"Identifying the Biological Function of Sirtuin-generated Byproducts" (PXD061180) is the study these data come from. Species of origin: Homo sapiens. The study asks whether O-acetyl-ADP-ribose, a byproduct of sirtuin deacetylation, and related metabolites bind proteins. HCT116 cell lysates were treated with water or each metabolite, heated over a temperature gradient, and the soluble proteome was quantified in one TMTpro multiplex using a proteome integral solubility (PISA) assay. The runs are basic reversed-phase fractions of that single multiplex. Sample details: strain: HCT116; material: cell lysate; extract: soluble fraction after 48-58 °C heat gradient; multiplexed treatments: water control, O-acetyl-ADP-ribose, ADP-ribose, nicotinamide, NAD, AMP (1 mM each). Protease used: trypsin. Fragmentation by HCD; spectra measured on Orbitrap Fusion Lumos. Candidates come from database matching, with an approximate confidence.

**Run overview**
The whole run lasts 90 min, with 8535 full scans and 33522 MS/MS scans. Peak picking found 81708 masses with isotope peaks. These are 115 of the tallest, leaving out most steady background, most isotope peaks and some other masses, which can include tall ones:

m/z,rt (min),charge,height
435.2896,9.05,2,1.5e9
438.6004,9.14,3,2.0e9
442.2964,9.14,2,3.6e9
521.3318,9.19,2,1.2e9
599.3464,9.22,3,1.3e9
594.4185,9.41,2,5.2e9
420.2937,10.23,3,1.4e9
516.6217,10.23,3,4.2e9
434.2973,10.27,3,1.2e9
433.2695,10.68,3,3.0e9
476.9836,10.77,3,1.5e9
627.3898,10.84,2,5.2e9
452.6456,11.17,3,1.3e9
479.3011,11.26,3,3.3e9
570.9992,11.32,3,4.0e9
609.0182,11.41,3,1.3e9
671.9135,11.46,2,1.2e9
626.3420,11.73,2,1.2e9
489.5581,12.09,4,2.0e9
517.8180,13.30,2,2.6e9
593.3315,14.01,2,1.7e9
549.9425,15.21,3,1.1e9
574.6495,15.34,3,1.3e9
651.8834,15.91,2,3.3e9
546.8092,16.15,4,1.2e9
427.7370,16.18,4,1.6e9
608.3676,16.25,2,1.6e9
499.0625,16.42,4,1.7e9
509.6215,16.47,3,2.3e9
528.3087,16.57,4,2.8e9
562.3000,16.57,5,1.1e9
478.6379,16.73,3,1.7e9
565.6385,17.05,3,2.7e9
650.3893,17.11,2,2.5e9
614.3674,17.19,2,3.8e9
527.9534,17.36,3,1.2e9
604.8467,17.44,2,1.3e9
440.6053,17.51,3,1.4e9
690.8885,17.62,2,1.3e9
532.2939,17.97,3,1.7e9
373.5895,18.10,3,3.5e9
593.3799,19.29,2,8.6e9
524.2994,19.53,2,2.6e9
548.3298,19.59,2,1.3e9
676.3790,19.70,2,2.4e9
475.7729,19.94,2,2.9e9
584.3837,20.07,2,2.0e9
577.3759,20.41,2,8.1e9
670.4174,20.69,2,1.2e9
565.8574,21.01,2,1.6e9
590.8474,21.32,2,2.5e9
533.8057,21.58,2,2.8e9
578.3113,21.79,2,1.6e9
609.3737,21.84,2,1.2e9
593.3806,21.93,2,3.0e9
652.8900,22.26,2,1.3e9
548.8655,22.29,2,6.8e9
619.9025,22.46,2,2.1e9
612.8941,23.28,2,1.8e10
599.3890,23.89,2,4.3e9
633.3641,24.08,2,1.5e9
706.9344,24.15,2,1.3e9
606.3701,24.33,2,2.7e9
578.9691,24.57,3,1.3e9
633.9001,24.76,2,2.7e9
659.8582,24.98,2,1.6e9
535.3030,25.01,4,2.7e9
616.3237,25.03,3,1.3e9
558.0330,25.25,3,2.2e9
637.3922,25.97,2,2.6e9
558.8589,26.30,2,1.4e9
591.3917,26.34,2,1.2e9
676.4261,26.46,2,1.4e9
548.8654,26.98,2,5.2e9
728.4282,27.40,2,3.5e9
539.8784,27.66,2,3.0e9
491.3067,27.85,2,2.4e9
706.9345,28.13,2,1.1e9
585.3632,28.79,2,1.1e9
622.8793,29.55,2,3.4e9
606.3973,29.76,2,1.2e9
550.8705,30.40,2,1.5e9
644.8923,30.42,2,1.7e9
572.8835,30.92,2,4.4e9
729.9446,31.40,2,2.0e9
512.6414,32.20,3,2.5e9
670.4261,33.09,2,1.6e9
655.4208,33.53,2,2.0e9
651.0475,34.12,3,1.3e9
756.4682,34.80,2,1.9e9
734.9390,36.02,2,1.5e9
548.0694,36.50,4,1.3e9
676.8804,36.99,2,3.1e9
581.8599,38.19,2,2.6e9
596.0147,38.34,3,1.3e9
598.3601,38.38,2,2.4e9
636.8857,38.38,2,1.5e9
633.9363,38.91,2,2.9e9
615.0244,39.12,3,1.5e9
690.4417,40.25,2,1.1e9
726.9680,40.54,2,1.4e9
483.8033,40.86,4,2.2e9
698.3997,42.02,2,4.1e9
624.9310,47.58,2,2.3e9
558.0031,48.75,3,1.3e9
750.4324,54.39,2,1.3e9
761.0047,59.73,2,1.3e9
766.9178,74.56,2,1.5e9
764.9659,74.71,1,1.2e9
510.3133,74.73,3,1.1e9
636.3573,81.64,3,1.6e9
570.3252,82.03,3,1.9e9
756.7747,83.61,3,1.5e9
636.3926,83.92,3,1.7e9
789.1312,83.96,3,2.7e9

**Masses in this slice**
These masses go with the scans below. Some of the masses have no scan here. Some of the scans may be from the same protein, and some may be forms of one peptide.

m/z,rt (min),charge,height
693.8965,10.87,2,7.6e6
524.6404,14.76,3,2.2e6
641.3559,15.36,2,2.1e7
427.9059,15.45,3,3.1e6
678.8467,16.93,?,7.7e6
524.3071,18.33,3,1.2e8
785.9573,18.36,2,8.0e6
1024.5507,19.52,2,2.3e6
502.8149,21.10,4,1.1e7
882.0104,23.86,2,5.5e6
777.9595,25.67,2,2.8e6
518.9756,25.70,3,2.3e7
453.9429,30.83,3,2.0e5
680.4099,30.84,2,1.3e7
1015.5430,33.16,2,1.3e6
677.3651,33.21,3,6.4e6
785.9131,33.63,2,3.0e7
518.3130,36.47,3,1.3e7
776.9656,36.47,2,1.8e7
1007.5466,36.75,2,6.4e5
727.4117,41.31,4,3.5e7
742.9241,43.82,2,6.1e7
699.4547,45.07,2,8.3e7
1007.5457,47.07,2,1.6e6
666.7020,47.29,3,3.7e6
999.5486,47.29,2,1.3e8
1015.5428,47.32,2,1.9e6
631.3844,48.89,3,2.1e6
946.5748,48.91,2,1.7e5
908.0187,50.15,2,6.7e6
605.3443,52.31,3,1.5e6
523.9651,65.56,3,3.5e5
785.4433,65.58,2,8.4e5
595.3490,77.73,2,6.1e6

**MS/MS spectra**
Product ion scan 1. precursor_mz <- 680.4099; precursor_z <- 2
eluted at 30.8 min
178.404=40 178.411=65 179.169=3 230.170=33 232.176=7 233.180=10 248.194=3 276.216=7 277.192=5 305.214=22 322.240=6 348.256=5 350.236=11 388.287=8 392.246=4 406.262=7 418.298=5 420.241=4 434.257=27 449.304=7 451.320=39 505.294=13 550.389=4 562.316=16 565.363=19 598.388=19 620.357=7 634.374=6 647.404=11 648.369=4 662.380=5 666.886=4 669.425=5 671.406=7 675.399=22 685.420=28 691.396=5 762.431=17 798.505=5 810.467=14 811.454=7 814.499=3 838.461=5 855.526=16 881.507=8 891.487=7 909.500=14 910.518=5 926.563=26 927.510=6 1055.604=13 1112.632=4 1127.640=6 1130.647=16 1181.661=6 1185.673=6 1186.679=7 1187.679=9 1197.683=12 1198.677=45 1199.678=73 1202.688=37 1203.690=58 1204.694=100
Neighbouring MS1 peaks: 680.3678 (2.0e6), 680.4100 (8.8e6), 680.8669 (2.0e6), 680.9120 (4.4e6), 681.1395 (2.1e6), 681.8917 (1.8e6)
Ion assignments: {"451.320": "y1 +K[+304.2071]", "598.388": "y2 +F", "685.420": "y3 +S", "798.505": "y4 +L", "855.526": "y5 +G", "926.563": "y6 +A", "434.257": "b1 +[+304.2071]-E", "505.294": "b2 +A", "562.316": "b3 +G", "675.399": "b4 +L", "762.431": "b5 +S", "909.500": "b6 +F", "891.487": "b6-H2O", "406.262": "a1", "647.404": "a4", "881.507": "a6", "671.406": "p-H2O++", "305.214": "tag ion"}
Sequences that fit:
1) [+304.2071]-EAGLSFK[+304.2071] (0.99)
Source protein: MAGUK p55 subfamily member 7 (MPP7, Q5T2T1)

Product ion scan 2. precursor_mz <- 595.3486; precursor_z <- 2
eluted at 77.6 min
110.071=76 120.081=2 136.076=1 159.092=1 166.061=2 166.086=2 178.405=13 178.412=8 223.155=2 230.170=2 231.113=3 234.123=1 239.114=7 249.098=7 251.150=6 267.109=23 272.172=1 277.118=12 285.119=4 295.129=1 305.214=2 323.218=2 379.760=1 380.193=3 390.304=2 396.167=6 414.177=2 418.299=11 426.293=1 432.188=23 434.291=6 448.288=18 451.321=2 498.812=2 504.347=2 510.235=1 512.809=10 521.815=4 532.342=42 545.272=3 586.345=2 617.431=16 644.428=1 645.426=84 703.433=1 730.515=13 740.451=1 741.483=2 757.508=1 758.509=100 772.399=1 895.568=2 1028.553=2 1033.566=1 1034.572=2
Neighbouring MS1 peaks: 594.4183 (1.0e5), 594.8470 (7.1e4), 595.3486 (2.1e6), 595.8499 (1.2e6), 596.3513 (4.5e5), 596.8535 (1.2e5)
Ion assignments: {"166.086": "y1 +F", "295.129": "y2 +E", "432.188": "y3 +H", "545.272": "y4 +L", "772.399": "y6 +NL", "418.299": "b1 +[+304.2071]-L", "532.342": "b2 +N", "645.426": "b3 +L", "758.509": "b4 +L", "895.568": "b5 +H", "448.288": "b5++", "512.809": "b6++ +E", "277.118": "y2-H2O", "414.177": "y3-H2O", "741.483": "b4-NH3", "390.304": "a1", "504.347": "a2", "617.431": "a3", "730.515": "a4", "586.345": "p-H2O++", "223.155": "int. LH-CO", "239.114": "int. HE-CO", "249.098": "int. HE-H2O", "251.150": "int. LH", "267.109": "int. HE", "380.193": "int. LHE", "110.071": "imm(H)", "120.081": "imm(F)", "305.214": "tag ion"}
Sequences that fit:
1) [+304.2071]-LNLLHEF (0.99)
Source protein: DNA (cytosine-5)-methyltransferase 1 (DNMT1, P26358)

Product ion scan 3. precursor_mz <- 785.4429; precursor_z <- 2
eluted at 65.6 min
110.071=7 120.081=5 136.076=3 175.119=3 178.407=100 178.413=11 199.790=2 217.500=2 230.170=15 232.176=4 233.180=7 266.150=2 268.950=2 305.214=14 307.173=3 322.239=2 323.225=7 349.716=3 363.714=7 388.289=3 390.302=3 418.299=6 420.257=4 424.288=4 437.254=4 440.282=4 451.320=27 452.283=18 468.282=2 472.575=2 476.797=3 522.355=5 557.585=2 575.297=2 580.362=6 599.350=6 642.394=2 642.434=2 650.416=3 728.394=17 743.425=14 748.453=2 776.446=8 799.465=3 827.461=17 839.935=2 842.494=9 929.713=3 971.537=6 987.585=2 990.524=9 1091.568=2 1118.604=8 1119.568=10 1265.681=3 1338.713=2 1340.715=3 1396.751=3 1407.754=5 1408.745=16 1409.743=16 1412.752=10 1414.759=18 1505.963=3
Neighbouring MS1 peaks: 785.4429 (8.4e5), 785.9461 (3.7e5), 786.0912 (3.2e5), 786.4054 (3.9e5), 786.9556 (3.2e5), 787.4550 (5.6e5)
Ion assignments: {"451.320": "y1 +K[+304.2071]", "580.362": "y2 +E", "743.425": "y3 +Y", "842.494": "y4 +V", "971.537": "y5 +E", "1118.604": "y6 +F", "452.283": "b1 +[+304.2071]-F", "599.350": "b2 +F", "728.394": "b3 +E", "827.461": "b4 +V", "990.524": "b5 +Y", "1119.568": "b6 +E", "424.288": "a1", "799.465": "a4", "1091.568": "a6", "776.446": "p-H2O++", "120.081": "imm(F)", "136.076": "imm(Y)", "305.214": "tag ion"}
Sequences that fit:
1) [+304.2071]-FFEVYEK[+304.2071] (0.99)
Source protein: Serine/threonine-protein kinase Nek1 (NEK1, Q96PY6)

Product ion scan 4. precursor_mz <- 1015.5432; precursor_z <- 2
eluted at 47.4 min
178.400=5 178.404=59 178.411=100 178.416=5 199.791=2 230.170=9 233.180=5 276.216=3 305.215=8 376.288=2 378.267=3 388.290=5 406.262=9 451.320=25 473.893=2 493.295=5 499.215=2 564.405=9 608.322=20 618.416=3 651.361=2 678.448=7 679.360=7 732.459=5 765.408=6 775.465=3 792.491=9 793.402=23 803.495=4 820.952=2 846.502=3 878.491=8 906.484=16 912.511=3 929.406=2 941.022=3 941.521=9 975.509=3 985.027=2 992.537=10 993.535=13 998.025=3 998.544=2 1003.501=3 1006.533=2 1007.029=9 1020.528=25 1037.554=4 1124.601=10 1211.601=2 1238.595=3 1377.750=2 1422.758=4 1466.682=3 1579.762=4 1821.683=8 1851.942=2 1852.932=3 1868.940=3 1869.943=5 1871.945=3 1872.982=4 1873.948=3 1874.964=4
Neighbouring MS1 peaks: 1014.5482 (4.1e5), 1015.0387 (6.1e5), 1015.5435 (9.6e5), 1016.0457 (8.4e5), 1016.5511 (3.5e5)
Ion assignments: {"451.320": "y1 +K[+304.2071]", "564.405": "y2 +L", "678.448": "y3 +N", "792.491": "y4 +N", "1124.601": "y6 +NW[+31.9898]", "1422.758": "y9 +ANI", "406.262": "b1 +[+304.2071]-T", "493.295": "b2 +S", "608.322": "b3 +D", "679.360": "b4 +A", "793.402": "b5 +N", "906.484": "b6 +I", "1020.528": "b7 +N", "1238.595": "b8 +W[+31.9898]", "1466.682": "b10 +NN", "1579.762": "b11 +L", "775.465": "y4-NH3", "993.535": "y5-NH3", "1003.501": "b7-NH3", "378.267": "a1", "651.361": "a4", "765.408": "a5", "878.491": "a6", "992.537": "a7", "1006.533": "p-H2O++", "1007.029": "p-NH3++", "305.215": "tag ion"}
Sequences that fit:
1) [+304.2071]-TSDANINW[+31.9898]NNLK[+304.2071] (0.90)
Source protein: Serotransferrin (TF, Q29443, Bos taurus), a common contaminant

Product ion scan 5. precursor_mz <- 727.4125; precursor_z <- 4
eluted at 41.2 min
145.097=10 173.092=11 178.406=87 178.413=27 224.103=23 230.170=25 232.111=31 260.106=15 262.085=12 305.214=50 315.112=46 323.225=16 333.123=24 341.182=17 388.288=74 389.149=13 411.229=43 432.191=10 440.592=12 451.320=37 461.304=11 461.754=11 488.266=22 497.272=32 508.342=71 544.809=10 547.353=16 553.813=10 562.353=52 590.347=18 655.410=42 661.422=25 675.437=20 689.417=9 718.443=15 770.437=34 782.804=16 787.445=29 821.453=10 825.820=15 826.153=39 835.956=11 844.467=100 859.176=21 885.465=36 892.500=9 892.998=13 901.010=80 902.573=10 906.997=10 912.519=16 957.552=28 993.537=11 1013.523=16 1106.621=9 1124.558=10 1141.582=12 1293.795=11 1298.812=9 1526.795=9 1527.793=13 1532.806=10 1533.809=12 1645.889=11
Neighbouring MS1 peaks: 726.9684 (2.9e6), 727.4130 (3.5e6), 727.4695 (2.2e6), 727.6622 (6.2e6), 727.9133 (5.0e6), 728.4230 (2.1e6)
Ion assignments: {"451.320": "y1 +K[+304.2071]", "508.342": "y2 +G", "655.410": "y3 +F", "770.437": "y4 +D", "885.465": "y5 +D", "1013.523": "y6 +Q", "1141.582": "y7 +Q", "787.445": "y8++ +K[+304.2071]", "844.467": "y9++ +N", "901.010": "y10++ +L", "957.552": "y11++ +I", "782.804": "y12+++ +K[+304.2071]", "825.820": "y13+++ +E", "173.092": "b2 +AT", "333.123": "b3 +C[+57.0215]", "432.191": "b4 +V", "993.537": "b6 +EK[+304.2071]", "497.272": "b6++", "1106.621": "b7 +I", "553.813": "b7++", "1124.558": "y7-NH3", "835.956": "y9-NH3++", "892.500": "y10-NH3++", "315.112": "b3-H2O", "488.266": "b6-H2O++", "544.809": "b7-H2O++", "145.097": "a2", "232.111": "int. C[+57.0215]V-CO", "260.106": "int. C[+57.0215]V", "262.085": "int. TC[+57.0215]", "389.149": "int. C[+57.0215]VE", "547.353": "int. NK[+304.2071]", "562.353": "int. EK[+304.2071]", "661.422": "int. VEK[+304.2071]", "675.437": "int. EK[+304.2071]I", "821.453": "int. C[+57.0215]VEK[+304.2071]", "305.214": "tag ion", "826.153": "y13+++ iso1", "892.998": "y10-NH3++ iso1"}
Sequences that fit:
1) ATC[+57.0215]VEK[+304.2071]ILNK[+304.2071]QQDDFGK[+304.2071] (0.99)
Source protein: Serotransferrin (TF, Q29443, Bos taurus), a common contaminant

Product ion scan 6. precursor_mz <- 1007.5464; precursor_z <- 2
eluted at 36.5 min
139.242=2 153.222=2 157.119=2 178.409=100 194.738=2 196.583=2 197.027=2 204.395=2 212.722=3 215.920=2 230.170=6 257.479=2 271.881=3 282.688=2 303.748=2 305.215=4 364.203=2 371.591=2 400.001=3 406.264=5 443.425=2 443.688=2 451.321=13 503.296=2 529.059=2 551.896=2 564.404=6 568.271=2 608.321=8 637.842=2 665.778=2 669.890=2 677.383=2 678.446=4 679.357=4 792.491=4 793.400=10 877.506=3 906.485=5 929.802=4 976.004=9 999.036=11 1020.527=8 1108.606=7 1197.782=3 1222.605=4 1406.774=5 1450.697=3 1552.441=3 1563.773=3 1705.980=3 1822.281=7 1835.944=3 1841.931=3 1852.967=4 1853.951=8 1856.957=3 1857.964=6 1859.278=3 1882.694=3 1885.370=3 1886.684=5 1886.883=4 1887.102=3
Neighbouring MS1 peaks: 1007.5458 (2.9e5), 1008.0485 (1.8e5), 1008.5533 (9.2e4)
Compared with scan 4, the neutral mass is about 15.99 Da lighter. The peaks in common include scan 4's b4, b5, b6, b7, y1, y2, y3 and y4. Moved by the same mass: scan 4's b8 to 1222.605, b10 to 1450.697, b11 to 1563.773, y6 to 1108.606, y9 to 1406.774.
Ion assignments: {"451.321": "y1 +K[+304.2071]", "564.404": "y2 +L", "678.446": "y3 +N", "792.491": "y4 +N", "1108.606": "y6 +NW[+15.9949]", "1406.774": "y9 +ANI", "406.264": "b1 +[+304.2071]-T", "608.321": "b3 +SD", "679.357": "b4 +A", "793.400": "b5 +N", "906.485": "b6 +I", "1020.527": "b7 +N", "1222.605": "b8 +W[+15.9949]", "1450.697": "b10 +NN", "1563.773": "b11 +L", "999.036": "p-NH3++", "305.215": "tag ion"}
Sequences that fit:
1) [+304.2071]-TSDANINW[+15.9949]NNLK[+304.2071] (0.90)
Source protein: Serotransferrin (TF, Q29443, Bos taurus), a common contaminant

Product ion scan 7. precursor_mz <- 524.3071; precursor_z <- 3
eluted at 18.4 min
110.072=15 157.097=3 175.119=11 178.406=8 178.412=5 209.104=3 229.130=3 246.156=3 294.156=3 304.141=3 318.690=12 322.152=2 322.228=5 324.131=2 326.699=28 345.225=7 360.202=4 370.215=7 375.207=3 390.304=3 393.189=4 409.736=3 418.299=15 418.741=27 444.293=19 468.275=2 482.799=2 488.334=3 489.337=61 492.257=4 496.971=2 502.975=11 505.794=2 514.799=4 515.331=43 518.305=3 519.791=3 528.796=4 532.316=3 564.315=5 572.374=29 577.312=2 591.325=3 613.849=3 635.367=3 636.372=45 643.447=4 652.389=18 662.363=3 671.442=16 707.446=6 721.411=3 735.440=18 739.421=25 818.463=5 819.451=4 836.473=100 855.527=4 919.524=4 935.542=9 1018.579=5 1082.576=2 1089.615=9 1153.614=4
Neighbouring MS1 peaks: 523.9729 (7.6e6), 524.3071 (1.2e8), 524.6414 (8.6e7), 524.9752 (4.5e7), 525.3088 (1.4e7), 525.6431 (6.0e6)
Ion assignments: {"175.119": "y1 +R", "246.156": "y2 +A", "345.225": "y3 +V", "444.293": "y4 +V", "515.331": "y5 +A", "652.389": "y6 +H", "326.699": "y6++", "739.421": "y7 +S", "370.215": "y7++", "836.473": "y8 +P", "418.741": "y8++", "935.542": "y9 +V", "468.275": "y9++", "1082.576": "y10 +M[+15.9949]", "1153.614": "y11 +A", "577.312": "y11++", "418.299": "b1 +[+304.2071]-L", "489.337": "b2 +A", "636.372": "b3 +M[+15.9949]", "735.440": "b4 +V", "919.524": "b6 +PS", "528.796": "b7++ +H", "564.315": "b8++ +A", "613.849": "b9++ +V", "229.130": "y2-NH3", "635.367": "y6-NH3", "721.411": "y7-H2O", "818.463": "y8-H2O", "819.451": "y8-NH3", "409.736": "y8-H2O++", "1018.579": "y10-CH4SO", "1089.615": "y11-CH4SO", "572.374": "b3-CH4SO", "671.442": "b4-CH4SO", "855.527": "b6-CH4SO", "519.791": "b7-H2O++", "390.304": "a1", "707.446": "a4", "502.975": "p-CH4SO+++", "518.305": "p-H2O+++", "209.104": "int. HA", "304.141": "int. PSH-H2O", "322.152": "int. PSH", "393.189": "int. PSHA", "492.257": "int. PSHAV", "591.325": "int. PSHAVV", "110.072": "imm(H)"}
Sequences that fit:
1) [+304.2071]-LAM[+15.9949]VPSHAVVAR (0.99)
Source protein: Serotransferrin (TF, Q29443, Bos taurus), a common contaminant

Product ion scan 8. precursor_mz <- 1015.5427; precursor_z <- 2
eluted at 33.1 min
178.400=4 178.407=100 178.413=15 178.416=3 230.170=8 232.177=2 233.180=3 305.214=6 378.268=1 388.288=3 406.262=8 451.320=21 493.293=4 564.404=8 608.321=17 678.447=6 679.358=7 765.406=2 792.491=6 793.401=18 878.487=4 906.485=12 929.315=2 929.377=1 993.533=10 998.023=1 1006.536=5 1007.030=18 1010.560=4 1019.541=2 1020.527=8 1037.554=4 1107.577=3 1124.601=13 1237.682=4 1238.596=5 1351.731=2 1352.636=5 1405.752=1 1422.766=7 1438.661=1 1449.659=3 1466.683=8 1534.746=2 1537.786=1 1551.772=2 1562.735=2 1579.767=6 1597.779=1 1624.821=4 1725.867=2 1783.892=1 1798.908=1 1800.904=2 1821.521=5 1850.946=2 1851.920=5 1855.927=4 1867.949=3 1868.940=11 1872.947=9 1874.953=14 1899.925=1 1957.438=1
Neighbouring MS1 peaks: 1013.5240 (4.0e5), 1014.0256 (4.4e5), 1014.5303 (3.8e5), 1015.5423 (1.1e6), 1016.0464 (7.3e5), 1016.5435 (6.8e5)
Same precursor as scan 4, but 14 min earlier. The peaks in common include that scan's b10, b11, y1, y2, y3, y4, y6 and y9.
Ion assignments: {"451.320": "y1 +K[+304.2071]", "564.404": "y2 +L", "678.447": "y3 +N", "792.491": "y4 +N", "1010.560": "y5 +W[+31.9898]", "1124.601": "y6 +N", "1237.682": "y7 +I", "1351.731": "y8 +N", "1422.766": "y9 +A", "1537.786": "y10 +D", "1624.821": "y11 +S", "406.262": "b1 +[+304.2071]-T", "493.293": "b2 +S", "608.321": "b3 +D", "679.358": "b4 +A", "793.401": "b5 +N", "906.485": "b6 +I", "1020.527": "b7 +N", "1238.596": "b8 +W[+31.9898]", "1352.636": "b9 +N", "1466.683": "b10 +N", "1579.767": "b11 +L", "993.533": "y5-NH3", "1107.577": "y6-NH3", "1449.659": "b10-NH3", "1562.735": "b11-NH3", "378.268": "a1", "765.406": "a5", "878.487": "a6", "1551.772": "a11", "1006.536": "p-H2O++", "1007.030": "p-NH3++", "305.214": "tag ion"}
Sequences that fit:
1) [+304.2071]-TSDANINW[+31.9898]NNLK[+304.2071] (0.90)
Source protein: Serotransferrin (TF, Q29443, Bos taurus), a common contaminant

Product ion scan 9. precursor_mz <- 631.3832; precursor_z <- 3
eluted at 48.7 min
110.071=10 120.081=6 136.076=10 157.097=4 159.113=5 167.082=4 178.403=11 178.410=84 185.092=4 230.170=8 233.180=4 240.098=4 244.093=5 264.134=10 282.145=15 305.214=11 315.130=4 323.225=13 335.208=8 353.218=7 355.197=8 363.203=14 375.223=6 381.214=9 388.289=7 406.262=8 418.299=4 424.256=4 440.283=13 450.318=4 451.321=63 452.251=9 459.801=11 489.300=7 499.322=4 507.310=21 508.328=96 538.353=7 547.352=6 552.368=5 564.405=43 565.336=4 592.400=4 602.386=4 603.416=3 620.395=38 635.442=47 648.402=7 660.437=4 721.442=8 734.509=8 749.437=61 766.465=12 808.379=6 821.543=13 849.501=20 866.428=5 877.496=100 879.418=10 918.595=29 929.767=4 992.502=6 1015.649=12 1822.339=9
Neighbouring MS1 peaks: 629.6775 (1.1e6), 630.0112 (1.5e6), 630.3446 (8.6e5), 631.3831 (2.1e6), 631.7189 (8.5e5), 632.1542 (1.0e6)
Ion assignments: {"451.321": "y1 +K[+304.2071]", "564.405": "y2 +L", "635.442": "y3 +A", "734.509": "y4 +V", "821.543": "y5 +S", "918.595": "y6 +P", "459.801": "y6++", "1015.649": "y7 +P", "508.328": "y7++", "406.262": "b1 +[+304.2071]-T", "507.310": "b2 +T", "620.395": "b3 +L", "749.437": "b4 +E", "877.496": "b5 +Q", "499.322": "y7-H2O++", "489.300": "b2-H2O", "602.386": "b3-H2O", "592.400": "a3", "721.442": "a4", "849.501": "a5", "157.097": "int. PS-CO", "167.082": "int. PS-H2O", "185.092": "int. PS", "264.134": "int. PPS-H2O", "282.145": "int. PPS", "355.197": "int. PSVA", "381.214": "int. PPSV", "452.251": "int. PPSVA", "565.336": "int. PPSVAL", "305.214": "tag ion"}
Sequences that fit:
1) [+304.2071]-TTLEQPPSVALK[+304.2071] (0.99)
Source protein: Nuclear factor of activated T-cells, cytoplasmic 1 (NFATC1, O95644)

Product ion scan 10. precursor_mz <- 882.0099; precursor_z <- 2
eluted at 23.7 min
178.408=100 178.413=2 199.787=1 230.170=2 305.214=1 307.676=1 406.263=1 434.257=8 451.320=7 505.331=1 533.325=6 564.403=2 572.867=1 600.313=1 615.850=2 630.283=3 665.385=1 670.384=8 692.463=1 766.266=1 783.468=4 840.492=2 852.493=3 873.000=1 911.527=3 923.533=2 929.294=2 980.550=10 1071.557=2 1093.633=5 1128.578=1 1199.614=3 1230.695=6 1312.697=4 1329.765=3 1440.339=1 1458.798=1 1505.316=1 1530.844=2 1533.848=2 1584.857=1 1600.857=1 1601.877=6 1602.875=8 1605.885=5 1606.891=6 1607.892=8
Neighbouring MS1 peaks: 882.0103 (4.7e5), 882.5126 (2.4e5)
Ion assignments: {"451.320": "y1 +K[+304.2071]", "564.403": "y2 +L", "692.463": "y4 +GA", "852.493": "y5 +C[+57.0215]", "923.533": "y6 +A", "980.550": "y7 +G", "1093.633": "y8 +L", "1230.695": "y9 +H", "615.850": "y9++", "1329.765": "y10 +V", "665.385": "y10++", "434.257": "b1 +[+304.2071]-E", "533.325": "b2 +V", "670.384": "b3 +H", "783.468": "b4 +L", "840.492": "b5 +G", "911.527": "b6 +A", "1071.557": "b7 +C[+57.0215]", "1128.578": "b8 +G", "1199.614": "b9 +A", "600.313": "b9++", "1312.697": "b10 +L", "406.263": "a1", "505.331": "a2", "873.000": "p-H2O++", "305.214": "tag ion"}
Sequences that fit:
1) [+304.2071]-EVHLGAC[+57.0215]GALK[+304.2071] (0.99)
Source protein: Catenin delta-1 (CTNND1, O60716)

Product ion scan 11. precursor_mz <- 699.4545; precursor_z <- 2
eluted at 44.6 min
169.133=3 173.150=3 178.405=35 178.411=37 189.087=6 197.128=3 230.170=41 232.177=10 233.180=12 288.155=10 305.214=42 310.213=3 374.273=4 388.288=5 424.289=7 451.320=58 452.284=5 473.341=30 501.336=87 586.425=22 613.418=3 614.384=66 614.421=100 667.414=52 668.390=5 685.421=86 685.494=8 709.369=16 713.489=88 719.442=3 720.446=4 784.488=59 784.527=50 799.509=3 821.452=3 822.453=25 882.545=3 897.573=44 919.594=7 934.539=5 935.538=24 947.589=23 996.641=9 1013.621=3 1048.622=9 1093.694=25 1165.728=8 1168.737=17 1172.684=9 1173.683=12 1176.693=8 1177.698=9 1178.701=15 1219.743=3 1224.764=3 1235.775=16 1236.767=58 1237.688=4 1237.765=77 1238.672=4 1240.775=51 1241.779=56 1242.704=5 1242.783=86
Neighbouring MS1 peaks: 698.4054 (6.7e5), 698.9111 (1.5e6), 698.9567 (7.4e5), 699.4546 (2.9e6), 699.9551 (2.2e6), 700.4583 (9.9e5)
Ion assignments: {"451.320": "y1 +K[+304.2071]", "614.384": "y2 +Y", "685.421": "y3 +A", "784.488": "y4 +V", "897.573": "y5 +I", "996.641": "y6 +V", "501.336": "b2 +[+304.2071]-PV", "614.421": "b3 +I", "713.489": "b4 +V", "784.527": "b5 +A", "947.589": "b6 +Y", "667.414": "y3-H2O", "668.390": "y3-NH3", "374.273": "a1", "473.341": "a2", "586.425": "a3", "685.494": "a4", "919.594": "a6", "305.214": "tag ion"}
Sequences that fit:
1) [+304.2071]-PVIVAYK[+304.2071] (0.99)
Source protein: Dolichyl-diphosphooligosaccharide--protein glycosyltransferase subunit 1 (RPN1, P04843)

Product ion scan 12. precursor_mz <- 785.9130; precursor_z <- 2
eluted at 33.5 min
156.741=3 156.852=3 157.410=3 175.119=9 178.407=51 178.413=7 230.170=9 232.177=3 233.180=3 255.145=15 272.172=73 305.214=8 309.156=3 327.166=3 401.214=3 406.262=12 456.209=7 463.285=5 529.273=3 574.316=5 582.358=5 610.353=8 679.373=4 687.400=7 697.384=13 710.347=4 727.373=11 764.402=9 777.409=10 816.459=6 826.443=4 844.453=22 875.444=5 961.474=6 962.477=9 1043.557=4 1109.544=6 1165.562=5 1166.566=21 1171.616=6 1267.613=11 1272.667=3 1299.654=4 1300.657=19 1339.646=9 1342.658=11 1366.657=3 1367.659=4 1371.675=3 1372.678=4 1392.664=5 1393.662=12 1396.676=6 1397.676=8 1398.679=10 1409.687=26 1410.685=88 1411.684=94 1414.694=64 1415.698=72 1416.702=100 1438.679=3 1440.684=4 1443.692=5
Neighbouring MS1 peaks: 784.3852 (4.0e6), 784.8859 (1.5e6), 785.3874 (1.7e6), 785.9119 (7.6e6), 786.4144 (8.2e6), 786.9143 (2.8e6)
Ion assignments: {"175.119": "y1 +R", "272.172": "y2 +P", "401.214": "y3 +E", "529.273": "y4 +Q", "727.373": "y6 +PT", "961.474": "y8 +SF", "1165.562": "y10 +GF", "406.262": "b1 +[+304.2071]-T", "463.285": "b2 +G", "610.353": "b3 +F", "697.384": "b4 +S", "844.453": "b5 +F", "1299.654": "b9", "255.145": "y2-NH3", "710.347": "y6-NH3", "679.373": "b4-H2O", "826.443": "b5-H2O", "582.358": "a3", "816.459": "a5", "309.156": "int. PTQ-H2O", "327.166": "int. PTQ", "456.209": "int. PTQE", "305.214": "tag ion"}
Sequences that fit:
1) [+304.2071]-TGFSFPTQEPR (0.99)
Source protein: Vinexin (SORBS3, O60504)

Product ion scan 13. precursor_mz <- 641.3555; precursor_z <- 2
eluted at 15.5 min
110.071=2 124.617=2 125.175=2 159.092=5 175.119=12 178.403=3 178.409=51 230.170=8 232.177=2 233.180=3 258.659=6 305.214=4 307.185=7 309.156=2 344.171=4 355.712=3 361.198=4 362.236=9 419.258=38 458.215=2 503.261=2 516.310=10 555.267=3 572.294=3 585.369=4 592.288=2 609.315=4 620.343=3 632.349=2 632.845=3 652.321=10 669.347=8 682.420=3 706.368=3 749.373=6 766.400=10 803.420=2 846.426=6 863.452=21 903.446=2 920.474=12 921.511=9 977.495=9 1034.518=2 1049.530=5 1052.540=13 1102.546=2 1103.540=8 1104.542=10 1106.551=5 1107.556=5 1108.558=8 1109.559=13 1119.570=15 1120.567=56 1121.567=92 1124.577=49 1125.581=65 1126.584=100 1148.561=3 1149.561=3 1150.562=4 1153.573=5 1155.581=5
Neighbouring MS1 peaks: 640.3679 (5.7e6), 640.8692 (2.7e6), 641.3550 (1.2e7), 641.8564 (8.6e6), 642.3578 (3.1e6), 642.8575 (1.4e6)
Ion assignments: {"175.119": "y1 +R", "361.198": "y2 +W", "572.294": "y4 +PN", "669.347": "y5 +P", "766.400": "y6 +P", "863.452": "y7 +P", "920.474": "y8 +G", "362.236": "b1 +[+304.2071]-G", "419.258": "b2 +G", "516.310": "b3 +P", "921.511": "b7", "344.171": "y2-NH3", "458.215": "y3-NH3", "555.267": "y4-NH3", "652.321": "y5-NH3", "749.373": "y6-NH3", "846.426": "y7-NH3", "903.446": "y8-NH3", "632.349": "p-H2O++", "632.845": "p-NH3++", "309.156": "int. PPN", "503.261": "int. PPPPN", "592.288": "int. PPPNW", "159.092": "imm(W)", "305.214": "tag ion"}
Sequences that fit:
1) [+304.2071]-GGPPPPNWR (0.99)
Source protein: Catenin delta-1 (CTNND1, O60716)

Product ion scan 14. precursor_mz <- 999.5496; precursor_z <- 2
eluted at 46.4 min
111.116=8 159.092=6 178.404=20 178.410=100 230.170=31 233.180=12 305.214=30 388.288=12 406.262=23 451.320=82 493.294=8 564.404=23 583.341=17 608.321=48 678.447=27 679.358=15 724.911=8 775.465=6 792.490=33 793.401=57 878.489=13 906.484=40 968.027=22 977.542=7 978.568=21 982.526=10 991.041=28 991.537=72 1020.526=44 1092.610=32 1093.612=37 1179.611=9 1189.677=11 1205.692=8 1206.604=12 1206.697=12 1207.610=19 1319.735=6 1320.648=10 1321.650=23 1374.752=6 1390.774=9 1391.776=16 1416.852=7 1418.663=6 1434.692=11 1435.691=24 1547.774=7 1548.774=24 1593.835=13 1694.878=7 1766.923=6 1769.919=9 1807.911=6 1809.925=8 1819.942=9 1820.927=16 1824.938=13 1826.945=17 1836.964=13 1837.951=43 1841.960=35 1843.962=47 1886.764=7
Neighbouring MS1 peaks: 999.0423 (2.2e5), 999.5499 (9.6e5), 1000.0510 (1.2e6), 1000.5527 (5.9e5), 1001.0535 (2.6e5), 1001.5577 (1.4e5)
Compared with scan 6, this peptide measures about 15.99 Da lighter. Recurring here: scan 6's b4, b5, b6, b7, y1, y2, y3 and y4. Moved by the same mass: scan 6's b8 to 1206.604, b10 to 1434.692, b11 to 1547.774, y6 to 1092.610, y9 to 1390.774.
Ion assignments: {"451.320": "y1 +K[+304.2071]", "564.404": "y2 +L", "678.447": "y3 +N", "792.490": "y4 +N", "978.568": "y5 +W", "1092.610": "y6 +N", "1205.692": "y7 +I", "1319.735": "y8 +N", "1390.774": "y9 +A", "406.262": "b1 +[+304.2071]-T", "493.294": "b2 +S", "608.321": "b3 +D", "679.358": "b4 +A", "793.401": "b5 +N", "906.484": "b6 +I", "1020.526": "b7 +N", "1206.604": "b8 +W", "1320.648": "b9 +N", "1434.692": "b10 +N", "1547.774": "b11 +L", "775.465": "y4-NH3", "878.489": "a6", "991.041": "p-NH3++", "159.092": "imm(W)", "305.214": "tag ion", "1093.612": "y6 iso1"}
Sequences that fit:
1) [+304.2071]-TSDANINWNNLK[+304.2071] (0.99)
Source protein: Serotransferrin (TF, Q29443, Bos taurus), a common contaminant

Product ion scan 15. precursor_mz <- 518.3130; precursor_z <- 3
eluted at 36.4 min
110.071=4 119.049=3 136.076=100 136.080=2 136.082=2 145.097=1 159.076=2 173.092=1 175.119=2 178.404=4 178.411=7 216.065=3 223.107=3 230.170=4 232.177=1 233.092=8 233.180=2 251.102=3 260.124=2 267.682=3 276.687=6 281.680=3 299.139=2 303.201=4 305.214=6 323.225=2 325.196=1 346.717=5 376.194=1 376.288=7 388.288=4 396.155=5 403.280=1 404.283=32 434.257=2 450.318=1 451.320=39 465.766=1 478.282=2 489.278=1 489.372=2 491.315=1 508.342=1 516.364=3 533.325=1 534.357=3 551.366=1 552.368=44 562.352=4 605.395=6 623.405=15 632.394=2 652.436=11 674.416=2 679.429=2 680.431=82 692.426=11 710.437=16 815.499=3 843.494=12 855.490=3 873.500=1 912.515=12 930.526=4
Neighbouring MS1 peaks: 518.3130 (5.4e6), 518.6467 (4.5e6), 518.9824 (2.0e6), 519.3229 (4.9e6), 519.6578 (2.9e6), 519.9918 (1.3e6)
Ion assignments: {"451.320": "y1 +K[+304.2071]", "552.368": "y2 +T", "276.687": "y2++", "623.405": "y3 +A", "710.437": "y4 +S", "873.500": "y5 +Y", "404.283": "b1 +[+304.2071]-V", "680.431": "b3 +LY", "843.494": "b4 +Y", "930.526": "b5 +S", "534.357": "y2-H2O", "267.682": "y2-H2O++", "605.395": "y3-H2O", "303.201": "y3-H2O++", "692.426": "y4-H2O", "346.717": "y4-H2O++", "855.490": "y5-H2O", "912.515": "b5-H2O", "376.288": "a1", "489.372": "a2", "652.436": "a3", "815.499": "a4", "145.097": "int. AT-CO", "159.076": "int. SA", "173.092": "int. AT", "223.107": "int. YS-CO", "233.092": "int. YS-H2O", "251.102": "int. YS", "260.124": "int. SAT", "136.076": "imm(Y)", "305.214": "tag ion"}
Sequences that fit:
1) [+304.2071]-VLYYSATK[+304.2071] (0.99)
Source protein: DNA (cytosine-5)-methyltransferase 1 (DNMT1, P26358)

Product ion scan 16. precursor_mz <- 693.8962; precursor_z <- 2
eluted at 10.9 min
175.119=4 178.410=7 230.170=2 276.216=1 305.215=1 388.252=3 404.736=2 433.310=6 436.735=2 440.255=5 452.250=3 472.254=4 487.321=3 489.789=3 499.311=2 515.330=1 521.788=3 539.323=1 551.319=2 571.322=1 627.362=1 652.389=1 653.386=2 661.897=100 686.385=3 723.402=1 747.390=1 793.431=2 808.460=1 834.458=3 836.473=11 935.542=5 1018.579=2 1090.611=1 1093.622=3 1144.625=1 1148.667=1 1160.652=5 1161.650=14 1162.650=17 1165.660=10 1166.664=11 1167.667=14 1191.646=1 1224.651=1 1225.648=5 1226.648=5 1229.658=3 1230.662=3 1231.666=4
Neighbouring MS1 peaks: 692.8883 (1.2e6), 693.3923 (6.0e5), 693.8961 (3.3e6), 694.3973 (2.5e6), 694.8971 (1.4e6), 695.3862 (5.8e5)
Compared with scan 7, this peptide measures about 184.12 Da lighter. The peaks in common include that scan's y1, y5, y6, y8 and y9. Shifted by that mass, divided by the ion's charge: that scan's b3 to 452.250 (b1 here), b4 to 551.319 (b2 here), b7++ to 436.735 (b5++ here), b8++ to 472.254 (b6++ here), b9++ to 521.788 (b7++ here).
Ion assignments: {"175.119": "y1 +R", "515.330": "y5", "652.389": "y6 +H", "836.473": "y8 +PS", "935.542": "y9 +V", "452.250": "b1 +[+304.2071]-M[+15.9949]", "551.319": "b2 +V", "436.735": "b5++ +PSH", "472.254": "b6++ +A", "521.788": "b7++ +V", "571.322": "b8++ +V", "487.321": "b2-CH4SO", "808.460": "b5-CH4SO", "661.897": "p-CH4SO++", "305.215": "tag ion"}
Sequences that fit:
1) [+304.2071]-M[+15.9949]VPSHAVVAR (0.90)
Source protein: Serotransferrin (TF, Q29443, Bos taurus), a common contaminant

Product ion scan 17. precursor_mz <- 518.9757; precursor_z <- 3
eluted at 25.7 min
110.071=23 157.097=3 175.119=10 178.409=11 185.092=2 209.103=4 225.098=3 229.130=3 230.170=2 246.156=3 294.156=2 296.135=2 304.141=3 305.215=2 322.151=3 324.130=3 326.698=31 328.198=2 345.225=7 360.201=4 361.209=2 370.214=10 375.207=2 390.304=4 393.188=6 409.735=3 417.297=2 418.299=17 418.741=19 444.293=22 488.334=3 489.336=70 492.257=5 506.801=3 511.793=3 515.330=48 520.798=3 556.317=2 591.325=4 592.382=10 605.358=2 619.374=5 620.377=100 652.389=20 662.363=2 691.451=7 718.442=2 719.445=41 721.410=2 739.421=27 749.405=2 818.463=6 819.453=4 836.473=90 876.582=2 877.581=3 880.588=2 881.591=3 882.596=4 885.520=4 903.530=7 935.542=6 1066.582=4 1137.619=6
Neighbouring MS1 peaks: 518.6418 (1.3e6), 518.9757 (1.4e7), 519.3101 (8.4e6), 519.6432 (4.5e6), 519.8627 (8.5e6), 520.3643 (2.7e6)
Compared with scan 7, this peptide measures about 15.99 Da lighter. The peaks in common include scan 7's y5, y6, y6++, y7, y7++, y8, y8++ and y9. Moved by the same mass, divided by the ion's charge: that scan's b3 to 620.377, b4 to 719.445, b6 to 903.530, b7++ to 520.798, b8++ to 556.317.
Ion assignments: {"175.119": "y1 +R", "246.156": "y2 +A", "345.225": "y3 +V", "444.293": "y4 +V", "515.330": "y5 +A", "652.389": "y6 +H", "326.698": "y6++", "739.421": "y7 +S", "370.214": "y7++", "836.473": "y8 +P", "418.741": "y8++", "935.542": "y9 +V", "1066.582": "y10 +M", "1137.619": "y11 +A", "418.299": "b1 +[+304.2071]-L", "489.336": "b2 +A", "620.377": "b3 +M", "719.445": "b4 +V", "903.530": "b6 +PS", "520.798": "b7++ +H", "556.317": "b8++ +A", "229.130": "y2-NH3", "328.198": "y3-NH3", "721.410": "y7-H2O", "361.209": "y7-H2O++", "818.463": "y8-H2O", "819.453": "y8-NH3", "409.735": "y8-H2O++", "885.520": "b6-H2O", "511.793": "b7-H2O++", "390.304": "a1", "592.382": "a3", "691.451": "a4", "157.097": "int. PS-CO", "185.092": "int. PS", "209.103": "int. HA", "225.098": "int. SH", "296.135": "int. SHA", "304.141": "int. PSH-H2O", "322.151": "int. PSH", "393.188": "int. PSHA", "492.257": "int. PSHAV", "591.325": "int. PSHAVV", "110.071": "imm(H)", "305.215": "tag ion"}
Sequences that fit:
1) [+304.2071]-LAMVPSHAVVAR (0.99)
Source protein: Serotransferrin (TF, Q29443, Bos taurus), a common contaminant

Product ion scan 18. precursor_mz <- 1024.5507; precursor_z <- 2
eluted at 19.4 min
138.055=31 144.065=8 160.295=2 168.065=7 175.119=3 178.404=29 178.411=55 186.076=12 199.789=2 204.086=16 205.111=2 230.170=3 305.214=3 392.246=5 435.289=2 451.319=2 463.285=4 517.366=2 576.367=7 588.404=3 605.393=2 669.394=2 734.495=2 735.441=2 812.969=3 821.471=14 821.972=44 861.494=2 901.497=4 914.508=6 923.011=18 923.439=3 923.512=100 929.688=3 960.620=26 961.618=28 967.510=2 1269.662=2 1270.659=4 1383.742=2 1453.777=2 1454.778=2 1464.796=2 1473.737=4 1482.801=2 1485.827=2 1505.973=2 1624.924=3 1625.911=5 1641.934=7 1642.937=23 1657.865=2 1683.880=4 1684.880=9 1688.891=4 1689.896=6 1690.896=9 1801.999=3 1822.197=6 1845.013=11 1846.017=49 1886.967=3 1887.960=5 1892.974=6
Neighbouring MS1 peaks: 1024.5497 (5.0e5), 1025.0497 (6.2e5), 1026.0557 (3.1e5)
Ion assignments: no assignments
Sequences that fit: no reliable match

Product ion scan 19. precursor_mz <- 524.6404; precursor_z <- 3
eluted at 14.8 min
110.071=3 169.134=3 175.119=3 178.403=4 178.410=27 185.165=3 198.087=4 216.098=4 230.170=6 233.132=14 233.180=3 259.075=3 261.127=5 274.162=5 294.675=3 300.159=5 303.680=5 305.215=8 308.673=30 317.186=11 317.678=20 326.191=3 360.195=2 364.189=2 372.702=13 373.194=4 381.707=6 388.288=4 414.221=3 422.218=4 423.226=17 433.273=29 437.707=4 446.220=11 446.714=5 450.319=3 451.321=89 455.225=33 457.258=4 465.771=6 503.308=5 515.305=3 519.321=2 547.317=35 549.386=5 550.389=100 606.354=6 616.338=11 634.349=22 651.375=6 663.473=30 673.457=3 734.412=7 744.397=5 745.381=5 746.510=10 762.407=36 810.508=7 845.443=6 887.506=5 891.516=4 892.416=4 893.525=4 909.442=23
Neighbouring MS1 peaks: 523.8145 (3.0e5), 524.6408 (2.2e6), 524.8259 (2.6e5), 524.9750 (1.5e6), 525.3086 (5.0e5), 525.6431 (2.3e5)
Ion assignments: {"451.321": "y1 +K[+304.2071]", "550.389": "y2 +V", "663.473": "y3 +I", "810.508": "y4 +M[+15.9949]", "433.273": "b1 +[+304.2071]-Q", "547.317": "b2 +N", "634.349": "b3 +S", "762.407": "b4 +Q", "909.442": "b5 +M[+15.9949]", "746.510": "y4-CH4SO", "616.338": "b3-H2O", "744.397": "b4-H2O", "745.381": "b4-NH3", "845.443": "b5-CH4SO", "892.416": "b5-NH3", "519.321": "a2", "606.354": "a3", "734.412": "a4", "503.308": "p-CH4SO+++", "198.087": "int. SQ-H2O", "216.098": "int. SQ", "233.132": "int. M[+15.9949]I-CO", "261.127": "int. M[+15.9949]I", "360.195": "int. M[+15.9949]IV", "305.215": "tag ion"}
Sequences that fit:
1) [+304.2071]-QNSQM[+15.9949]IVK[+304.2071] (0.99)
Source protein: Unconventional myosin-XVIIIa (MYO18A, Q92614)

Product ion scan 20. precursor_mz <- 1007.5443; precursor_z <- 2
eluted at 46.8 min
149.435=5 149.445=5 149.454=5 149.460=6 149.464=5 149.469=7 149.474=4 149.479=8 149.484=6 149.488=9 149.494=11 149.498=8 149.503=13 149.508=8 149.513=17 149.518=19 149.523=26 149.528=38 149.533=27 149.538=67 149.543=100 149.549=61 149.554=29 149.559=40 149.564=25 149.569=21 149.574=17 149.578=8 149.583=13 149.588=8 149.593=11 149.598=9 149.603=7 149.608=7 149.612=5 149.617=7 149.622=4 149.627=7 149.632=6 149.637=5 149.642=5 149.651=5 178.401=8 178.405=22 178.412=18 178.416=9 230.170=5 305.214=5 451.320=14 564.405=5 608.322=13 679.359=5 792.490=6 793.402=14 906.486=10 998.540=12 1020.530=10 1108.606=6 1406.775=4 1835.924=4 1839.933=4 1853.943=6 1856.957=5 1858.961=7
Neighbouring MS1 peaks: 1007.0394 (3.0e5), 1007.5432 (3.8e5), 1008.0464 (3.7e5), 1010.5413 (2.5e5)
Ion assignments: {"451.320": "y1 +K[+304.2071]", "564.405": "y2 +L", "792.490": "y4 +NN", "1108.606": "y6 +NW[+15.9949]", "1406.775": "y9 +ANI", "608.322": "b3 +[+304.2071]-TSD", "679.359": "b4 +A", "793.402": "b5 +N", "906.486": "b6 +I", "1020.530": "b7 +N", "998.540": "p-H2O++", "305.214": "tag ion"}
Sequences that fit:
1) [+304.2071]-TSDANINW[+15.9949]NNLK[+304.2071] (0.40)
Source protein: Serotransferrin (TF, Q29443, Bos taurus), a common contaminant, if the peptide is right

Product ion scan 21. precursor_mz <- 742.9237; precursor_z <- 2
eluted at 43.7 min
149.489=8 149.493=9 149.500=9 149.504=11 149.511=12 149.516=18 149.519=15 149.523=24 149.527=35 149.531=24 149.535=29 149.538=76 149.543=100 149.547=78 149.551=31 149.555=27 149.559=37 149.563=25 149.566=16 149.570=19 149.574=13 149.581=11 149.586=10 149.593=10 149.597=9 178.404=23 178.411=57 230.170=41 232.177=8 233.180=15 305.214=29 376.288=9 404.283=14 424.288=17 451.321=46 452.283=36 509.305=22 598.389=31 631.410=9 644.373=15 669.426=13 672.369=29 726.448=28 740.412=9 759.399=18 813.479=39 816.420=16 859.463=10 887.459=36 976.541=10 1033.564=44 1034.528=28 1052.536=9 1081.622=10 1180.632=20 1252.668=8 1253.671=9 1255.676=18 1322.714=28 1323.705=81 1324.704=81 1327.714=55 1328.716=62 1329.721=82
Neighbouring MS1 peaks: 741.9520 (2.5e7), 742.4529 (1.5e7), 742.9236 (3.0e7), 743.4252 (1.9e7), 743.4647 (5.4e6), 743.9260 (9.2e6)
Ion assignments: {"451.321": "y1 +K[+304.2071]", "598.389": "y2 +F", "669.426": "y3 +A", "726.448": "y4 +G", "813.479": "y5 +S", "976.541": "y6 +Y", "1033.564": "y7 +G", "452.283": "b1 +[+304.2071]-F", "509.305": "b2 +G", "672.369": "b3 +Y", "759.399": "b4 +S", "816.420": "b5 +G", "887.459": "b6 +A", "1034.528": "b7 +F", "424.288": "a1", "644.373": "a3", "859.463": "a6", "305.214": "tag ion"}
Sequences that fit:
1) [+304.2071]-FGYSGAFK[+304.2071] (0.99)
Source protein: Serotransferrin (TF, Q29443, Bos taurus), a common contaminant

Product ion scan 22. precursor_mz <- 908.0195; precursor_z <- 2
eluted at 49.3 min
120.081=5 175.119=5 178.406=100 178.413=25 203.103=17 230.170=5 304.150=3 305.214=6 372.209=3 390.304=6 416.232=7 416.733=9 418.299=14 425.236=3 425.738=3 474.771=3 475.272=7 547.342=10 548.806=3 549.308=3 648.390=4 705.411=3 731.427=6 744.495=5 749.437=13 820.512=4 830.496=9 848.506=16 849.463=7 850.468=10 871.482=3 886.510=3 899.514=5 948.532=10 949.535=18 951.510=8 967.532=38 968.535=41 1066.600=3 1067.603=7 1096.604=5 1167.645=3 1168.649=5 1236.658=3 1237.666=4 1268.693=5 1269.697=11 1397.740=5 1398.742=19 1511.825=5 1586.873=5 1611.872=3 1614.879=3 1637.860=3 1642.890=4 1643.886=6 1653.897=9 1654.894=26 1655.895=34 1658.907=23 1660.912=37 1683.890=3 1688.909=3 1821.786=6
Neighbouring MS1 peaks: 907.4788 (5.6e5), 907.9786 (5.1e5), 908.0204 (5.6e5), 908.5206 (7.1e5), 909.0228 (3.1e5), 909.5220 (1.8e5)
Ion assignments: {"175.119": "y1 +R", "967.532": "y9", "1066.600": "y10 +V", "1167.645": "y11 +T", "1268.693": "y12 +T", "1397.740": "y13 +E", "418.299": "b1 +[+304.2071]-I", "547.342": "b2 +E", "648.390": "b3 +T", "749.437": "b4 +T", "848.506": "b5 +V", "731.427": "b4-H2O", "830.496": "b5-H2O", "1168.649": "b9-H2O", "390.304": "a1", "820.512": "a5", "899.514": "p-NH3++", "305.214": "tag ion", "968.535": "y9 iso1"}
Sequences that fit:
1) [+304.2071]-IETTVPPSGLNLNR (0.90)
Source protein: DNA (cytosine-5)-methyltransferase 1 (DNMT1, P26358)

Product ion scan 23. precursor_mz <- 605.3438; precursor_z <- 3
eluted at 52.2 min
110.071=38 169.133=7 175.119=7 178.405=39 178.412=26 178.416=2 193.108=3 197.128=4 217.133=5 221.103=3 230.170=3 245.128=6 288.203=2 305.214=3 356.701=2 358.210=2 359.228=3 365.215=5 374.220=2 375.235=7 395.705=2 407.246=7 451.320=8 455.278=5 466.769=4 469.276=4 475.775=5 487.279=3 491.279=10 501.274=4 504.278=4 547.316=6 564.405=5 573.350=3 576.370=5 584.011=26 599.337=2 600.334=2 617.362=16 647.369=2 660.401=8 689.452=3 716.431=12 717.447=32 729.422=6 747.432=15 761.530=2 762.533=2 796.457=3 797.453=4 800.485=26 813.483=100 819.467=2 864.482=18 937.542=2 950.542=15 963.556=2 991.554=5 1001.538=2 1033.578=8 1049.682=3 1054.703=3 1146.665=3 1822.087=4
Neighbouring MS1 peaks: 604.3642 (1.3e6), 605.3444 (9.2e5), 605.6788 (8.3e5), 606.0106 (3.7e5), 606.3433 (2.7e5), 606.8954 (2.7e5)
Ion assignments: {"175.119": "y1 +R", "288.203": "y2 +L", "375.235": "y3 +S", "504.278": "y4 +E", "617.362": "y5 +L", "716.431": "y6 +V", "813.483": "y7 +P", "407.246": "y7++", "950.542": "y8 +H", "475.775": "y8++", "491.279": "b2 +[+304.2071]-GE", "717.447": "b4 +LL", "864.482": "b5 +M[+15.9949]", "1001.538": "b6 +H", "501.274": "b6++", "599.337": "b8++ +PV", "358.210": "y3-NH3", "600.334": "y5-NH3", "796.457": "y7-NH3", "466.769": "y8-H2O++", "1033.578": "y9-CH4SO", "1146.665": "y10-CH4SO", "800.485": "b5-CH4SO", "937.542": "b6-CH4SO", "576.370": "a3", "689.452": "a4", "584.011": "p-CH4SO+++", "169.133": "int. PV-CO", "197.128": "int. PV", "110.071": "imm(H)", "305.214": "tag ion"}
Sequences that fit:
1) [+304.2071]-GELLM[+15.9949]HPVLESLR (0.99)
Source protein: 26S proteasome non-ATPase regulatory subunit 13 (PSMD13, Q9UNM6)

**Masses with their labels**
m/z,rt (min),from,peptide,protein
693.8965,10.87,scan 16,[+304.2071]-M[+15.9949]VPSHAVVAR,"TF of Bos taurus, a contaminant"
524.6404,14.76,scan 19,[+304.2071]-QNSQM[+15.9949]IVK[+304.2071],MYO18A
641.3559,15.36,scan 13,[+304.2071]-GGPPPPNWR,CTNND1
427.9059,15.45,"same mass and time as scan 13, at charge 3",[+304.2071]-GGPPPPNWR,CTNND1
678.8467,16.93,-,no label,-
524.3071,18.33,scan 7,[+304.2071]-LAM[+15.9949]VPSHAVVAR,"TF of Bos taurus, a contaminant"
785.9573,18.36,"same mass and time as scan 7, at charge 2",[+304.2071]-LAM[+15.9949]VPSHAVVAR,"TF of Bos taurus, a contaminant"
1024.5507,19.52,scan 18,no label,-
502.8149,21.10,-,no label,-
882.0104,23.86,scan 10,[+304.2071]-EVHLGAC[+57.0215]GALK[+304.2071],CTNND1
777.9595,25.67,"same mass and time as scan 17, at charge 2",[+304.2071]-LAMVPSHAVVAR,"TF of Bos taurus, a contaminant"
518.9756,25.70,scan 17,[+304.2071]-LAMVPSHAVVAR,"TF of Bos taurus, a contaminant"
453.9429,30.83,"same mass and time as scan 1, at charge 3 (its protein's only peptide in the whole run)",[+304.2071]-EAGLSFK[+304.2071],MPP7 (rests on one peptide)
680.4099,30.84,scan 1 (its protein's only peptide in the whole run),[+304.2071]-EAGLSFK[+304.2071],MPP7 (rests on one peptide)
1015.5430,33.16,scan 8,[+304.2071]-TSDANINW[+31.9898]NNLK[+304.2071],"TF of Bos taurus, a contaminant"
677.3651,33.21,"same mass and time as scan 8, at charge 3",[+304.2071]-TSDANINW[+31.9898]NNLK[+304.2071],"TF of Bos taurus, a contaminant"
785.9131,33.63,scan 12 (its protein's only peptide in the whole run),[+304.2071]-TGFSFPTQEPR,SORBS3 (rests on one peptide)
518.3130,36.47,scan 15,[+304.2071]-VLYYSATK[+304.2071],DNMT1
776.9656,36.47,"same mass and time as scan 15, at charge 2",[+304.2071]-VLYYSATK[+304.2071],DNMT1
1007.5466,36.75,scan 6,[+304.2071]-TSDANINW[+15.9949]NNLK[+304.2071],"TF of Bos taurus, a contaminant"
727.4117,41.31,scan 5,ATC[+57.0215]VEK[+304.2071]ILNK[+304.2071]QQDDFGK[+304.2071],"TF of Bos taurus, a contaminant"
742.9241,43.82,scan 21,[+304.2071]-FGYSGAFK[+304.2071],"TF of Bos taurus, a contaminant"
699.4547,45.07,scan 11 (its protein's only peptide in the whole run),[+304.2071]-PVIVAYK[+304.2071],RPN1 (rests on one peptide)
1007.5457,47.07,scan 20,[+304.2071]-TSDANINW[+15.9949]NNLK[+304.2071] (only a guess),"TF of Bos taurus, a contaminant, if the peptide is right"
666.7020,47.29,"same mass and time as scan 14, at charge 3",[+304.2071]-TSDANINWNNLK[+304.2071],"TF of Bos taurus, a contaminant"
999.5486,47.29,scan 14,[+304.2071]-TSDANINWNNLK[+304.2071],"TF of Bos taurus, a contaminant"
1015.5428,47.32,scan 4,[+304.2071]-TSDANINW[+31.9898]NNLK[+304.2071],"TF of Bos taurus, a contaminant"
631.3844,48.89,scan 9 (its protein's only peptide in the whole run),[+304.2071]-TTLEQPPSVALK[+304.2071],NFATC1 (rests on one peptide)
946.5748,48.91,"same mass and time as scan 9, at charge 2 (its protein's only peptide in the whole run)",[+304.2071]-TTLEQPPSVALK[+304.2071],NFATC1 (rests on one peptide)
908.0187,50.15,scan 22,[+304.2071]-IETTVPPSGLNLNR,DNMT1
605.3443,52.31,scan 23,[+304.2071]-GELLM[+15.9949]HPVLESLR,PSMD13
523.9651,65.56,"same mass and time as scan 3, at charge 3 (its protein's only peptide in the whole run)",[+304.2071]-FFEVYEK[+304.2071],NEK1 (rests on one peptide)
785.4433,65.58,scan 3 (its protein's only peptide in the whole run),[+304.2071]-FFEVYEK[+304.2071],NEK1 (rests on one peptide)
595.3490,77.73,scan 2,[+304.2071]-LNLLHEF,DNMT1

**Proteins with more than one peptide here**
- Scans 2, 15 and 22: 3 peptides of DNA (cytosine-5)-methyltransferase 1 (DNMT1, P26358). These scans cover residues 46-52, 531-544 and 921-928 of its 1616 residues.
- Scans 4, 5, 6, 7, 8, 14, 16, 17 and 21: 5 peptides of Serotransferrin (TF, Q29443, Bos taurus), a common contaminant. These scans cover residues 209-216, 266-277, 457-468 and 620-636 of its 704 residues. Scan 20 may belong here too.
- Scans 10 and 13: 2 peptides of Catenin delta-1 (CTNND1, O60716). These scans cover residues 356-364 and 423-433 of its 968 residues.